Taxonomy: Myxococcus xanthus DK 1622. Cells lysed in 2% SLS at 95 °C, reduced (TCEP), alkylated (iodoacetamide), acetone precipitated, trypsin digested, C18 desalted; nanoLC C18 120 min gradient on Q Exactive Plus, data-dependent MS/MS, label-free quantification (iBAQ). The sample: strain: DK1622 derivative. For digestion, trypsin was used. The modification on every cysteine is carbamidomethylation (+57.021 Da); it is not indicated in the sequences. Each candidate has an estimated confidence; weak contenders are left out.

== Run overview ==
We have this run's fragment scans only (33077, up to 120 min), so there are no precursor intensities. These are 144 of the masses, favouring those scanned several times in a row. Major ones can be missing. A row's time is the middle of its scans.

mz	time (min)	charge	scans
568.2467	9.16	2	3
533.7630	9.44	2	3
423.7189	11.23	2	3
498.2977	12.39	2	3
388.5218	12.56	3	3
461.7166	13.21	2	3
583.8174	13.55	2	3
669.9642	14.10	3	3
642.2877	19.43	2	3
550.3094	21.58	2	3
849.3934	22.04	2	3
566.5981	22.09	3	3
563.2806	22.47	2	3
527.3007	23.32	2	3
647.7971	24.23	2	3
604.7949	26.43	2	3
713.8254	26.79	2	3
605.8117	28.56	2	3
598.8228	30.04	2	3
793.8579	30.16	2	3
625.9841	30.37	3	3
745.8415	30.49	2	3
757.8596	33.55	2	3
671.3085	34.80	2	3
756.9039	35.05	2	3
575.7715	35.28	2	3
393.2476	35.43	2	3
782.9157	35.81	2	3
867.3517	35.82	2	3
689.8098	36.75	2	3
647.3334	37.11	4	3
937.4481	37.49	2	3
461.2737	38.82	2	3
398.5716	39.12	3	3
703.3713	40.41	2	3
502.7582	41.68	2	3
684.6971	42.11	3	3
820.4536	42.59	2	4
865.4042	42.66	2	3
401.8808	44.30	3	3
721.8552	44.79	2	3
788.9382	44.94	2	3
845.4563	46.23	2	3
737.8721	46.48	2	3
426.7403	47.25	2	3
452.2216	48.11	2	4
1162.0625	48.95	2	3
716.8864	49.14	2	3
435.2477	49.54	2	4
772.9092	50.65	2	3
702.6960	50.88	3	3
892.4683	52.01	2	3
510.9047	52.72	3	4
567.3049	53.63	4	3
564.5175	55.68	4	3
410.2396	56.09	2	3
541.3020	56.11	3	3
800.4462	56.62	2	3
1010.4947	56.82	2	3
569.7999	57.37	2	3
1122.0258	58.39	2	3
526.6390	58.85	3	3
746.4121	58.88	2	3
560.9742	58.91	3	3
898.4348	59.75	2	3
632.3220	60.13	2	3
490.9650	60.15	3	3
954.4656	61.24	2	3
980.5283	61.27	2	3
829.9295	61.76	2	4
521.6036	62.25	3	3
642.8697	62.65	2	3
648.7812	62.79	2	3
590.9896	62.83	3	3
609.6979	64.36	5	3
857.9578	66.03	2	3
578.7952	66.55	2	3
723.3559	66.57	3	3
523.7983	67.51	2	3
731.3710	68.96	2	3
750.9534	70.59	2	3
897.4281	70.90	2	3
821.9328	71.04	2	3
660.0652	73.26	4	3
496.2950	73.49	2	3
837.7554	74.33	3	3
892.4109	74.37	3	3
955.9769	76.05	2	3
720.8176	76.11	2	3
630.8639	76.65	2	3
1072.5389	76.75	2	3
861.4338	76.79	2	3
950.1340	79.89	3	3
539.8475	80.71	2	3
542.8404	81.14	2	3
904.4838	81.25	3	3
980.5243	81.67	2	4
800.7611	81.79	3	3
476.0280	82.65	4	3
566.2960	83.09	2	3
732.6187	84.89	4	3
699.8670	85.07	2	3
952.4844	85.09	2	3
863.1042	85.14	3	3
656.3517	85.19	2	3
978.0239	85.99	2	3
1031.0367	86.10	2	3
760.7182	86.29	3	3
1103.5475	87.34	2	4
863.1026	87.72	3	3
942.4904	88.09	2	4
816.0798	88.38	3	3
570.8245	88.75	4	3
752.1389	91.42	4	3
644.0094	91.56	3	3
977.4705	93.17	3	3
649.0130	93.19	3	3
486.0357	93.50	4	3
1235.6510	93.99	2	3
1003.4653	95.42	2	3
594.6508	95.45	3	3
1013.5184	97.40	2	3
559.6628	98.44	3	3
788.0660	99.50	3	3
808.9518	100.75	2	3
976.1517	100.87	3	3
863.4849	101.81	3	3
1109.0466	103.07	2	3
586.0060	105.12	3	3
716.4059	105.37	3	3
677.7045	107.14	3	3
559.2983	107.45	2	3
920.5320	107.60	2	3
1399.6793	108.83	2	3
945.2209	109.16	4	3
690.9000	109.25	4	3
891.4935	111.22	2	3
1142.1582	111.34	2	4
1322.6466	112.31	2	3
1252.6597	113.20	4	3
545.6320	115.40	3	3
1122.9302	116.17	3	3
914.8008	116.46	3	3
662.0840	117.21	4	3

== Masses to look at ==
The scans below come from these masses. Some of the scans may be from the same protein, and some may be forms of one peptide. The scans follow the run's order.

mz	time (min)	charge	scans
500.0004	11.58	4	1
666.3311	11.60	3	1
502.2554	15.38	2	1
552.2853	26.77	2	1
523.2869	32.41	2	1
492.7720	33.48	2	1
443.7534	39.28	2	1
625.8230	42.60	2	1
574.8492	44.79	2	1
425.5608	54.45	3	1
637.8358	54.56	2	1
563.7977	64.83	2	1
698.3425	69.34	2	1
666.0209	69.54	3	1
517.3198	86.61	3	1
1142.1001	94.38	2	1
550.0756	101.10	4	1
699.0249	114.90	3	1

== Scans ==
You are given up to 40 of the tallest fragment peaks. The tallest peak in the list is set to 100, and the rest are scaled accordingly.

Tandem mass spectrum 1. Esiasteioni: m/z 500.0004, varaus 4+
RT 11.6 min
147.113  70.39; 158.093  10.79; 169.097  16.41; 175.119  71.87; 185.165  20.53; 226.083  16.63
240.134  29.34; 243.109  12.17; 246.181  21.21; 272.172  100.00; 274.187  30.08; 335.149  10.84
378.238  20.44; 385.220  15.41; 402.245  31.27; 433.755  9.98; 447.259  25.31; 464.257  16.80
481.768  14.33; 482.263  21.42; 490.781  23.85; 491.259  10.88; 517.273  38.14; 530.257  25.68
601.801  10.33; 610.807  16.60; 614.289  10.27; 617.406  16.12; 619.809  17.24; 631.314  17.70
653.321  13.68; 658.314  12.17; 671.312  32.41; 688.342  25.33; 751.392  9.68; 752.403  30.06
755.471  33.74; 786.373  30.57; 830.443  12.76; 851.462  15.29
Best candidate: EKGTQALAHGSTGAGNDQVR
Est. probability: 90%
Protein: argininosuccinate synthase (argG, Q1D261)
Ions assigned:
ion	m/z
y1	175.119
y2	274.187
y3	402.245
y4	517.273
y5	631.314
y6	688.342
b13 2+	619.809
y1-NH3	158.093
y3-NH3	385.220
y5-NH3	614.289
y6-NH3	671.312
b2-H2O	240.134
b13-H2O 2+	610.807
internal-AGN	243.109

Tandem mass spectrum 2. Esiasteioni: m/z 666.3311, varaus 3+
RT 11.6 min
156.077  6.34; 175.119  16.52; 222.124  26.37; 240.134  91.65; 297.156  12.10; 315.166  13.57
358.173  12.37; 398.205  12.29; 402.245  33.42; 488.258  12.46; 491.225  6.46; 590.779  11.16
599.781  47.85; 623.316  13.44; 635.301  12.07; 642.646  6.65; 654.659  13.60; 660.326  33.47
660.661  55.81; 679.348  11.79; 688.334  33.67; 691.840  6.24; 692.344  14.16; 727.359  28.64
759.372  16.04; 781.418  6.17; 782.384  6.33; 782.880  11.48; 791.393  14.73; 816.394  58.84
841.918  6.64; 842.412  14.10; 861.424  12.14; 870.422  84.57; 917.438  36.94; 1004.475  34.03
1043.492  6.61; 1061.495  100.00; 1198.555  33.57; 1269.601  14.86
Same neutral mass as scan 1, in a different charge state and at about the same time. Recurring here: scan 1's y1, y3 and y6.
Best candidate: EKGTQALAHGSTGAGNDQVR
Est. probability: 99%
Protein: argininosuccinate synthase (argG, Q1D261)
Ions assigned:
ion	m/z
y1	175.119
y3	402.245
y6	688.334
y7	759.372
y8	816.394
y9	917.438
y10	1004.475
y11	1061.495
y12	1198.555
y12 2+	599.781
y13	1269.601
y13 2+	635.301
y14 2+	691.840
y15 2+	727.359
y16 2+	791.393
y17 2+	841.918
y18 2+	870.422
y19 3+	623.316
b3	315.166
y11-H2O	1043.492
y12-H2O 2+	590.779
y16-H2O 2+	782.384
y16-NH3 2+	782.880
y18-H2O 2+	861.424
b2-H2O	240.134
b3-H2O	297.156
b4-H2O	398.205
b8-H2O	781.418
b10-H2O 2+	488.258
prec-H2O 3+	660.326
prec-NH3 3+	660.661
internal-GTQA	358.173

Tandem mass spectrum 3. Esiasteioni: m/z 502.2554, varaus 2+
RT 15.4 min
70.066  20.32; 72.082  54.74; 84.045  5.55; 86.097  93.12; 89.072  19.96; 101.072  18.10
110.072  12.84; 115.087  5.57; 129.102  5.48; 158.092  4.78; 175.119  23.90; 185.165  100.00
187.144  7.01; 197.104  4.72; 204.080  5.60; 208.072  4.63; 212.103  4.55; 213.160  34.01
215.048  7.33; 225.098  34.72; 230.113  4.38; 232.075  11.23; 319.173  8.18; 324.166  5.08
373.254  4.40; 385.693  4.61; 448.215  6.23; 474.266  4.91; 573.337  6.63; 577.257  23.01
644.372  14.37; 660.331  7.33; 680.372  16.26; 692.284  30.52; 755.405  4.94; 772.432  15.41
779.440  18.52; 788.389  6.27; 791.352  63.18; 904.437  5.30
Best candidate: ACQAAEVVR
Est. probability: 99%
Protein: argininosuccinate synthase (argG, Q1D261)
Ions assigned:
ion	m/z
y1	175.119
y3	373.254
y5	573.337
y6	644.372
y7	772.432
b2	232.075
y1-NH3	158.092
y7-NH3	755.405
a2	204.080
immonium V	72.082
immonium E-H2O	84.045
immonium Q	101.072

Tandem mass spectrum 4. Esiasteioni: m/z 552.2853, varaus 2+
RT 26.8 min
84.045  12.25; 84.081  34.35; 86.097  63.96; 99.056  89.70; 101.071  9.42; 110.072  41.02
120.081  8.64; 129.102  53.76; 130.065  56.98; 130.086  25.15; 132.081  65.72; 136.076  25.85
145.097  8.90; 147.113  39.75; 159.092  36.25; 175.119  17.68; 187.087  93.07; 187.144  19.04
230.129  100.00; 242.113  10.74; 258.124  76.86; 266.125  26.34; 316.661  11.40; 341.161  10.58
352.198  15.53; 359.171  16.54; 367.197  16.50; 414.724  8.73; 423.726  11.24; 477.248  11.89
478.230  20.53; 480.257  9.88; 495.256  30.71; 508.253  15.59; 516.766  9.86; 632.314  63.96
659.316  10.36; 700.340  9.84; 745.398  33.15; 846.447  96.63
Best candidate: AWTIHQGYK
Est. probability: 99%
Protein: Ribosome-binding ATPase YchF (ychF, Q1DF97)
Ions assigned:
ion	m/z
y1	147.113
y3	367.197
y4	495.256
y5	632.314
y5 2+	316.661
y6	745.398
y7	846.447
y7 2+	423.726
y8 2+	516.766
b2	258.124
b3	359.171
y1-H2O	129.102
y1-NH3	130.086
y4-H2O	477.248
y4-NH3	478.230
y7-H2O 2+	414.724
y8-NH3 2+	508.253
b3-H2O	341.161
a2	230.129
internal-HQ	266.125
internal-TIH	352.198
internal-TIHQ	480.257
immonium Q-NH3	84.045
immonium K-NH3	84.081
immonium L/I	86.097
immonium Q	101.071
immonium H	110.072
immonium Y	136.076
immonium W	159.092

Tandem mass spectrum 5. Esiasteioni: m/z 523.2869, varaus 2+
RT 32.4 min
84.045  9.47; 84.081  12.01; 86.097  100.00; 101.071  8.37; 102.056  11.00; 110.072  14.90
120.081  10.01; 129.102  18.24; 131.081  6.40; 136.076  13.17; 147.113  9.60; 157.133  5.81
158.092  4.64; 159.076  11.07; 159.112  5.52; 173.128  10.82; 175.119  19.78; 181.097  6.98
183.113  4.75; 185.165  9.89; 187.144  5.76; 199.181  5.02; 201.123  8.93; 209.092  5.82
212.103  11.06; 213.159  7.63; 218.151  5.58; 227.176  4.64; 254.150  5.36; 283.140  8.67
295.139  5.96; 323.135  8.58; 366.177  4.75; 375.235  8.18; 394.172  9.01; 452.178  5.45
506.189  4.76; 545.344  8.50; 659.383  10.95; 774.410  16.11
Best candidate: ASLDNGITVR
Est. probability: 99%
Protein: Ribosome-binding ATPase YchF (ychF, Q1DF97)
Ions assigned:
ion	m/z
y1	175.119
y3	375.235
y5	545.344
y6	659.383
y7	774.410
b2	159.076
y1-NH3	158.092
b3-H2O	254.150
a2	131.081
internal-SL-CO	173.128
internal-SL-H2O	183.113
internal-SL	201.123
immonium L/I	86.097

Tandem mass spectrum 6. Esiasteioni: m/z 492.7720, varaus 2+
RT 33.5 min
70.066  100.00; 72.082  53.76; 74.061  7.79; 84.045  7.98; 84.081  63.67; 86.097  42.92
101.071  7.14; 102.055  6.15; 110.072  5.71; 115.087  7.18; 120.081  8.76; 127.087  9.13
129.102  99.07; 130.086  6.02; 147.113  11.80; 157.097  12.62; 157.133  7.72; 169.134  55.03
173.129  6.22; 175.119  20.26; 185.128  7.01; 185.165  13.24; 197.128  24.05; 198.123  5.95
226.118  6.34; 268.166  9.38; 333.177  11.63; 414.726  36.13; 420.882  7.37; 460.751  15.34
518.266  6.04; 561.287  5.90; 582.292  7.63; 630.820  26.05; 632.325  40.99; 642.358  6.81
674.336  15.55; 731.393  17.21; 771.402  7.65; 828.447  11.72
Best candidate: GVPVALDGEK
Est. probability: 99%
Protein: argininosuccinate synthase (argG, Q1D261)
Ions assigned:
ion	m/z
y1	147.113
y3	333.177
y5	561.287
y6	632.325
y7	731.393
y8	828.447
y8 2+	414.726
b2	157.097
y1-NH3	130.086
a2	129.102
internal-AL-CO	157.133
internal-VP-CO	169.134
internal-AL	185.128
internal-VP	197.128
internal-PVA	268.166
immonium P	70.066
immonium V	72.082
immonium E-H2O	84.045
immonium K-NH3	84.081
immonium L/I	86.097
immonium E	102.055

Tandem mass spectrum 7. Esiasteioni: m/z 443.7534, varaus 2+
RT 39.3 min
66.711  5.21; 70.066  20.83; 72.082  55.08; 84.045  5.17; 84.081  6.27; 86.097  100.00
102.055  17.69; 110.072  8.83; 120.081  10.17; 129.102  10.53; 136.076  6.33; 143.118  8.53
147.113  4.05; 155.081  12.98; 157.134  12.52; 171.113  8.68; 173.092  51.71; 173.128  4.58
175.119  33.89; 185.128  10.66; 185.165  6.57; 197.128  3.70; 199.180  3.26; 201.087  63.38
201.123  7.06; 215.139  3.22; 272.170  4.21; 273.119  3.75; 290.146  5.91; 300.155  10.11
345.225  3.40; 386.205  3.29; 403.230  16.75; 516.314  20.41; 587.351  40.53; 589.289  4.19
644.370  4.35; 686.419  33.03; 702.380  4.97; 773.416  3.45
Best candidate: AEVALLDR
Est. probability: 99%
Protein: Ribosome-binding ATPase YchF (ychF, Q1DF97)
Ions assigned:
ion	m/z
y1	175.119
y2	290.146
y3	403.230
y4	516.314
y5	587.351
y6	686.419
b2	201.087
b3	300.155
y2-NH3	273.119
y3-NH3	386.205
a2	173.092
internal-VA-CO	143.118
internal-AL-CO	157.134
internal-VA	171.113
internal-AL	185.128
immonium V	72.082
immonium E-H2O	84.045
immonium L/I	86.097
immonium E	102.055

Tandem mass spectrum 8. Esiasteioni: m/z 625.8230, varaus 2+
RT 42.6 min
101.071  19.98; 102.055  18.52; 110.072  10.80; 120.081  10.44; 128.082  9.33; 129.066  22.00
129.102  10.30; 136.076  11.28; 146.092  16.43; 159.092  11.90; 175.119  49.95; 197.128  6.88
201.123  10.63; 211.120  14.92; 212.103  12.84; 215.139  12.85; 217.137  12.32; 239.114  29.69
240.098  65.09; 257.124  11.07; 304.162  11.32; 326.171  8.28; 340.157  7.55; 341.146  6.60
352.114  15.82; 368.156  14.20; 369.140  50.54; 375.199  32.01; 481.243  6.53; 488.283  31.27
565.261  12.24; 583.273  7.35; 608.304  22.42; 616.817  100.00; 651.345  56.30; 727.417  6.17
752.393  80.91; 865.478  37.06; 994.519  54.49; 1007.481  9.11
Best candidate: QQELTYLAER
Est. probability: 99%
Protein: argininosuccinate synthase (argG, Q1D261)
Ions assigned:
ion	m/z
y1	175.119
y2	304.162
y3	375.199
y4	488.283
y5	651.345
y6	752.393
y7	865.478
y8	994.519
b2	257.124
b2-H2O	239.114
b2-NH3	240.098
b3-H2O	368.156
b3-NH3	369.140
b4-H2O	481.243
b5-NH3	583.273
a1	101.071
prec-H2O 2+	616.817
internal-LT-H2O	197.128
internal-LT	215.139
immonium E	102.055
immonium Y	136.076

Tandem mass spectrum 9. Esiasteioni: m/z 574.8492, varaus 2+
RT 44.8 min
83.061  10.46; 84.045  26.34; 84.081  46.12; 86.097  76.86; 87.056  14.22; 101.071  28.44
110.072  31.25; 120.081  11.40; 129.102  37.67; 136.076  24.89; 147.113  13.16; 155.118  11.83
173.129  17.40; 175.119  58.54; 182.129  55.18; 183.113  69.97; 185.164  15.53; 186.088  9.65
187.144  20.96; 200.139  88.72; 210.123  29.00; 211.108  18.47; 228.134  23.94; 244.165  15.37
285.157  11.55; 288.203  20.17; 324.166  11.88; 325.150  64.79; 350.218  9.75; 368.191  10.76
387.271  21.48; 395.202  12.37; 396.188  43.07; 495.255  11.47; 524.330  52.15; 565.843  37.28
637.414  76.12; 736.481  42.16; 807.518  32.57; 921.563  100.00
Best candidate: QVNAVLHVLR
Est. probability: 99%
Protein: Ribosome-binding ATPase YchF (ychF, Q1DF97)
Ions assigned:
ion	m/z
y1	175.119
y2	288.203
y3	387.271
y4	524.330
y5	637.414
y6	736.481
y7	807.518
y8	921.563
b2	228.134
b2-H2O	210.123
b2-NH3	211.108
b3-H2O	324.166
b3-NH3	325.150
b4-H2O	395.202
b4-NH3	396.188
b5-NH3	495.255
a1	101.071
a2	200.139
prec-H2O 2+	565.843
internal-NA	186.088
internal-VNA	285.157
internal-VLH	350.218
immonium Q-NH3	84.045
immonium L/I	86.097
immonium N	87.056
immonium H	110.072

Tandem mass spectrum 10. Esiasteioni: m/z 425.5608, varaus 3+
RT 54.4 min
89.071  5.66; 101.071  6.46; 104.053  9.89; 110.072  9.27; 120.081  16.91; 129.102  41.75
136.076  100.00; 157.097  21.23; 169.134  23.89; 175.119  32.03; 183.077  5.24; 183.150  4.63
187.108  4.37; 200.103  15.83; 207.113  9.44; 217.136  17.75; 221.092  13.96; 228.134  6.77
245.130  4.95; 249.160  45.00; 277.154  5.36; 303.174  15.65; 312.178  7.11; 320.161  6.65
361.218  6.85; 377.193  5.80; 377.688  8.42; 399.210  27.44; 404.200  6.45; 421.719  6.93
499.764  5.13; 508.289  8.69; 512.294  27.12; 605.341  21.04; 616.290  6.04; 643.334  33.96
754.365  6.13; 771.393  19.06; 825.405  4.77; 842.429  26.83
Best candidate: LYGVAQMLSHR
Est. probability: 99%
Protein: argininosuccinate synthase (argG, Q1D261)
Ions assigned:
ion	m/z
y1	175.119
y2	312.178
y3	399.210
y4	512.294
y5	643.334
y6	771.393
y7	842.429
y7 2+	421.719
y9 2+	499.764
b2	277.154
y6-NH3	754.365
y6-H2O 2+	377.193
y6-NH3 2+	377.688
y7-NH3	825.405
a2	249.160
internal-GV-CO	129.102
internal-GV	157.097
internal-AQ	200.103
internal-ML-CO	217.136
internal-YG	221.092
internal-GVA	228.134
internal-ML	245.130
internal-YGV	320.161
immonium Q	101.071
immonium M	104.053
immonium H	110.072
immonium Y	136.076

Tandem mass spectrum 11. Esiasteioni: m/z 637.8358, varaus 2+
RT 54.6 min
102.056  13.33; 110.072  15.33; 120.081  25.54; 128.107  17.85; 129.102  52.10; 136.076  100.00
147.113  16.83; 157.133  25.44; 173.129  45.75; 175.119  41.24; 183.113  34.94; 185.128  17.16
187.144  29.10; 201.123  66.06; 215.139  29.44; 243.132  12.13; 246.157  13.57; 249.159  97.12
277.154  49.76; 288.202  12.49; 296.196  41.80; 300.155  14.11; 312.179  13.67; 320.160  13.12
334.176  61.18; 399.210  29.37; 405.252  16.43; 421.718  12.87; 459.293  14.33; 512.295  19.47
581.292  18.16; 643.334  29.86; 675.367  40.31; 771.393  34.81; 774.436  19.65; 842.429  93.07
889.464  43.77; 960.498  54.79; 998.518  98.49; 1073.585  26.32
Same neutral mass as scan 10, in a different charge state and at about the same time. Shared peaks include that scan's y1, y2, y3, y4, y5, y6, y7 and y7 2+.
Best candidate: LYGVAQMLSHR
Est. probability: 99%
Protein: argininosuccinate synthase (argG, Q1D261)
Ions assigned:
ion	m/z
y1	175.119
y2	312.179
y3	399.210
y4	512.295
y5	643.334
y6	771.393
y7	842.429
y7 2+	421.718
y9	998.518
y10 2+	581.292
b2	277.154
b3	334.176
a2	249.159
internal-YGV	320.160
immonium H	110.072
immonium Y	136.076
Likely interfering peptide: VTLADVSEAGLAK (2+), giving y1 147.113, b2 201.123, y5 459.293, y7 675.367, y8 774.436, y9 889.464, y10 960.498, y11 1073.585

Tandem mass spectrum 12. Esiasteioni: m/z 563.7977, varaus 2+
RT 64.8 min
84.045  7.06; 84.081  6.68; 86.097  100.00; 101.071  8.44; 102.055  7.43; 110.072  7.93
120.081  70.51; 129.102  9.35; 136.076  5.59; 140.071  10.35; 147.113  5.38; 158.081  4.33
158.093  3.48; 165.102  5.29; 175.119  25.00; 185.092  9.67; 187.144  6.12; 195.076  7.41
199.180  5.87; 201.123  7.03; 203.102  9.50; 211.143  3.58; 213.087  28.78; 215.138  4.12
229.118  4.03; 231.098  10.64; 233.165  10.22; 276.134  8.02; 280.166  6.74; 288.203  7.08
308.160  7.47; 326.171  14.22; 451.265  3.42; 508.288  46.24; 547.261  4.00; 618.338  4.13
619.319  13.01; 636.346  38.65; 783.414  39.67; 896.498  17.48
Best candidate: ETLFQGYLR
Est. probability: 99%
Protein: argininosuccinate synthase (argG, Q1D261)
Ions assigned:
ion	m/z
y1	175.119
y2	288.203
y3	451.265
y4	508.288
y5	636.346
y6	783.414
y7	896.498
b2	231.098
y1-NH3	158.093
b2-H2O	213.087
b3-H2O	326.171
a1	102.055
a2	203.102
internal-TL-CO	187.144
internal-TL	215.138
internal-FQ	276.134
immonium E-H2O	84.045
immonium L/I	86.097
immonium Q	101.071
immonium F	120.081
immonium Y	136.076

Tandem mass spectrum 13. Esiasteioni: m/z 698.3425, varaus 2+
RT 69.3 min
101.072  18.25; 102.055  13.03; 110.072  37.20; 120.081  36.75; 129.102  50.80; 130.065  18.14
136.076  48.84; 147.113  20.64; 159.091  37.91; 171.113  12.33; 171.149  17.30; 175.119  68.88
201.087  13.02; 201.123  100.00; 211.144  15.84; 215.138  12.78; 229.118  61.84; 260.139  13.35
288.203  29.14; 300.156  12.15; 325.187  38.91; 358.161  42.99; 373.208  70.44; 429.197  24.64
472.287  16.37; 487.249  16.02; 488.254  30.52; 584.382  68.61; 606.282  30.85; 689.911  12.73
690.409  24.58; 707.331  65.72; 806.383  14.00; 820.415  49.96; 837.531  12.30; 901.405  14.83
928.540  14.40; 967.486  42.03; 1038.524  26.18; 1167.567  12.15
Best candidate: DLEAFLTSSQER
Est. probability: 99%
Protein: argininosuccinate synthase (argG, Q1D261)
Ions assigned:
ion	m/z
y1	175.119
y5	606.282
y6	707.331
y7	820.415
y8	967.486
y9	1038.524
y10	1167.567
b2	229.118
b3	358.161
b4	429.197
a2	201.123
internal-EA	201.087
internal-LT	215.138
immonium Q	101.072
immonium E	102.055
immonium F	120.081

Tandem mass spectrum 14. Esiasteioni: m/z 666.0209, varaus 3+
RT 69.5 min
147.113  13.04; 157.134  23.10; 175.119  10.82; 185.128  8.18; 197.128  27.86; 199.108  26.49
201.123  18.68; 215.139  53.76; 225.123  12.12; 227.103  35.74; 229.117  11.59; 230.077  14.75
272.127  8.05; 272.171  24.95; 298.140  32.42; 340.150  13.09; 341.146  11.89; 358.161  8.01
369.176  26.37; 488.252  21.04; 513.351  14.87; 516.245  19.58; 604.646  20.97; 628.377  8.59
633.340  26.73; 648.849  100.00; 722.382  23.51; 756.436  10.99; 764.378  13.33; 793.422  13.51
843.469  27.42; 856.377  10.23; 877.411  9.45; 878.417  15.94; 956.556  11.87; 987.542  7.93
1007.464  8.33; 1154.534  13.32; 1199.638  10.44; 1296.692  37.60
Best candidate: ALPEAAFPGGELSQDLKPR
Est. probability: 99%
Protein: argininosuccinate synthase (argG, Q1D261)
Ions assigned:
ion	m/z
y1	175.119
y2	272.171
y4	513.351
y5	628.377
y6	756.436
y7	843.469
y8	956.556
y11	1199.638
y12	1296.692
y12 2+	648.849
y13 2+	722.382
y15 2+	793.422
y17 3+	604.646
b2	185.128
a2	157.134
internal-PE-CO	199.108
internal-LS	201.123
internal-PE	227.103
internal-DL	229.117
internal-EAA	272.127
internal-PEA	298.140
internal-PGGE	341.146
internal-PEAA	369.176
internal-PEAAF	516.245

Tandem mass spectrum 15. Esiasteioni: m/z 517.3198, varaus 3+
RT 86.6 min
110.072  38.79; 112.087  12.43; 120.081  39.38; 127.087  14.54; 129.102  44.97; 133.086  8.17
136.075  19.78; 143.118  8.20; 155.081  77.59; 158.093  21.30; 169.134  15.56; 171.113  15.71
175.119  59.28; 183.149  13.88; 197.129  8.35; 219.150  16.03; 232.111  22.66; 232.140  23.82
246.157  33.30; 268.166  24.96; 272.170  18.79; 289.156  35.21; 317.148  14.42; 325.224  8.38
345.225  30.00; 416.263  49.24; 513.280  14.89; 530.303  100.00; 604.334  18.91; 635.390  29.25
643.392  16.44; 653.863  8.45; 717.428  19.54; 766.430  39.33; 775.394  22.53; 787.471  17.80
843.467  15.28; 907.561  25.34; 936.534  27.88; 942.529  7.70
Best candidate: LGPVKLVEALNALGR
Est. probability: 99%
Protein: argininosuccinate synthase (argG, Q1D261)
Ions assigned:
ion	m/z
y1	175.119
y2	232.140
y3	345.225
y4	416.263
y5	530.303
y6	643.392
y8	843.467
y9	942.529
b2	171.113
b3	268.166
b9	907.561
y1-NH3	158.093
y5-NH3	513.280
a2	143.118
internal-PVK	325.224
immonium R-NH3	112.087

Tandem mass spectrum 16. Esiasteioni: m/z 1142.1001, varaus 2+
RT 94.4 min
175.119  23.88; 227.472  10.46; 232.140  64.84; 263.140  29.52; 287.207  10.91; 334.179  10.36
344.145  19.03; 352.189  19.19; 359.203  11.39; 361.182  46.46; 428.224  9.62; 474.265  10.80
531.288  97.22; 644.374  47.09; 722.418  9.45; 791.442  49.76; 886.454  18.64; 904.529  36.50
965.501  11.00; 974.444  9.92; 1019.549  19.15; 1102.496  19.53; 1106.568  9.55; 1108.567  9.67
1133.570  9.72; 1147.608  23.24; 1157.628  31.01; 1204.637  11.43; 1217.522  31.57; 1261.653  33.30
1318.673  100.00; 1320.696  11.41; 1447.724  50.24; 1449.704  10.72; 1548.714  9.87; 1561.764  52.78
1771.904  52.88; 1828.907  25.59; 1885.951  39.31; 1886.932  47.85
Best candidate: VGIQGGPLNEGGGGADLFLGLEGR
Est. probability: 90%
Protein: Outer membrane protein beta-barrel domain-containing protein (MXAN_7032, Q1CWS8)
Ions assigned:
ion	m/z
y1	175.119
y2	232.140
y3	361.182
y4	474.265
y5	531.288
y6	644.374
y7	791.442
y8	904.529
y9	1019.549
y11	1147.608
y12	1204.637
y13	1261.653
y14	1318.673
y15	1447.724
y16	1561.764
y18	1771.904
y18 2+	886.454
y19	1828.907
y20	1885.951
b8	722.418
b10	965.501
prec-NH3 2+	1133.570

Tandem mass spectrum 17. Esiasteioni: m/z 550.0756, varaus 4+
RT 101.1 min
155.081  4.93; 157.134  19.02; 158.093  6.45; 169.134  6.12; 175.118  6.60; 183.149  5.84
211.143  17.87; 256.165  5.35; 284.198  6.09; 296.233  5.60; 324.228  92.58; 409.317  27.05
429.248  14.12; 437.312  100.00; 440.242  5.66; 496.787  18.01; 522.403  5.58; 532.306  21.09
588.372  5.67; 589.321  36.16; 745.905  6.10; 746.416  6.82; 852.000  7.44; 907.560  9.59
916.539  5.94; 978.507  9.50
Best candidate: LGPVKLVEALNALGRTYGIGR
Est. probability: 90%
Protein: argininosuccinate synthase (argG, Q1D261)
Ions assigned:
ion	m/z
y1	175.118
y8 2+	440.242
y9 2+	496.787
y10 2+	532.306
y11 2+	589.321
y14 2+	745.905
y16 2+	852.000
b9	907.560
y1-NH3	158.093

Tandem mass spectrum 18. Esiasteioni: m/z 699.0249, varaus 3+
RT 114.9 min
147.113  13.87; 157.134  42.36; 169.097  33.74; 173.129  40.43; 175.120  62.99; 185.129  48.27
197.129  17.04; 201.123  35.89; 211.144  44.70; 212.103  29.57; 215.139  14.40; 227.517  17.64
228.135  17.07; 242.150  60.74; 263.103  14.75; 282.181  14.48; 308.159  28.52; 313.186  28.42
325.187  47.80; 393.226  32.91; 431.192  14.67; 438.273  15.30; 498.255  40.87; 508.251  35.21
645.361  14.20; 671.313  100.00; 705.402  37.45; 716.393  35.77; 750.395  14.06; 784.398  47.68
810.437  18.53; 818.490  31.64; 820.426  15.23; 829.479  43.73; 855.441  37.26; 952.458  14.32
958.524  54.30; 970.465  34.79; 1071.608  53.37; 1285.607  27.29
Best candidate: ALGAPAITDPAFDAIYDAFR
Est. probability: 99%
Protein: Sulfatase-modifying factor 1 (MXAN_7471, Q1CVJ8)
Ions assigned:
ion	m/z
y1	175.120
y3	393.226
y4	508.251
y5	671.313
y6	784.398
y7	855.441
y8	970.465
y11	1285.607
b2	185.129
b3	242.150
b4	313.186
b9	810.437
y8-H2O	952.458
a2	157.134
internal-AP	169.097
internal-IT-H2O	197.129
internal-IT	215.139
internal-FD	263.103
internal-PAI	282.181
internal-DPAF	431.192
internal-PAITD	498.255

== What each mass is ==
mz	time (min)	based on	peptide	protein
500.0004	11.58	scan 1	EKGTQALAHGSTGAGNDQVR	argG
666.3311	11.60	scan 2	EKGTQALAHGSTGAGNDQVR	argG
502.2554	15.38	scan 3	ACQAAEVVR	argG
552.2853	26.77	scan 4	AWTIHQGYK	ychF
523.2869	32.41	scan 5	ASLDNGITVR	ychF
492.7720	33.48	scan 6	GVPVALDGEK	argG
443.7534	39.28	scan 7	AEVALLDR	ychF
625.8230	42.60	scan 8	QQELTYLAER	argG
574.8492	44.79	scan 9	QVNAVLHVLR	ychF
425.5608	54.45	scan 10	LYGVAQMLSHR	argG
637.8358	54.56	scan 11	LYGVAQMLSHR	argG
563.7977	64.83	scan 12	ETLFQGYLR	argG
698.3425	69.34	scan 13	DLEAFLTSSQER	argG
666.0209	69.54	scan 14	ALPEAAFPGGELSQDLKPR	argG
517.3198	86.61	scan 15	LGPVKLVEALNALGR	argG
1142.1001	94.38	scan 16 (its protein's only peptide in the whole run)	VGIQGGPLNEGGGGADLFLGLEGR	Outer membrane protein beta-barrel domain-containing protein (Q1CWS8) (rests on one peptide)
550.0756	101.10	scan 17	LGPVKLVEALNALGRTYGIGR	argG
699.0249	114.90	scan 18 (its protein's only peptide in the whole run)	ALGAPAITDPAFDAIYDAFR	Sulfatase-modifying factor 1 (Q1CVJ8) (rests on one peptide)

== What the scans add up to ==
- Scans 1, 2, 3, 6, 8, 10, 11, 12, 13, 14, 15 and 17: 10 peptides of argininosuccinate synthase (argG, Q1D261). These scans cover residues 68-76, 98-106, 110-129, 155-164, 197-215, 224-254, 322-333 and 384-394 of its 396 residues.
- Scans 4, 5, 7 and 9: 4 peptides of Ribosome-binding ATPase YchF (ychF, Q1DF97). These scans cover residues 96-105, 163-170, 173-182 and 298-306 of its 369 residues.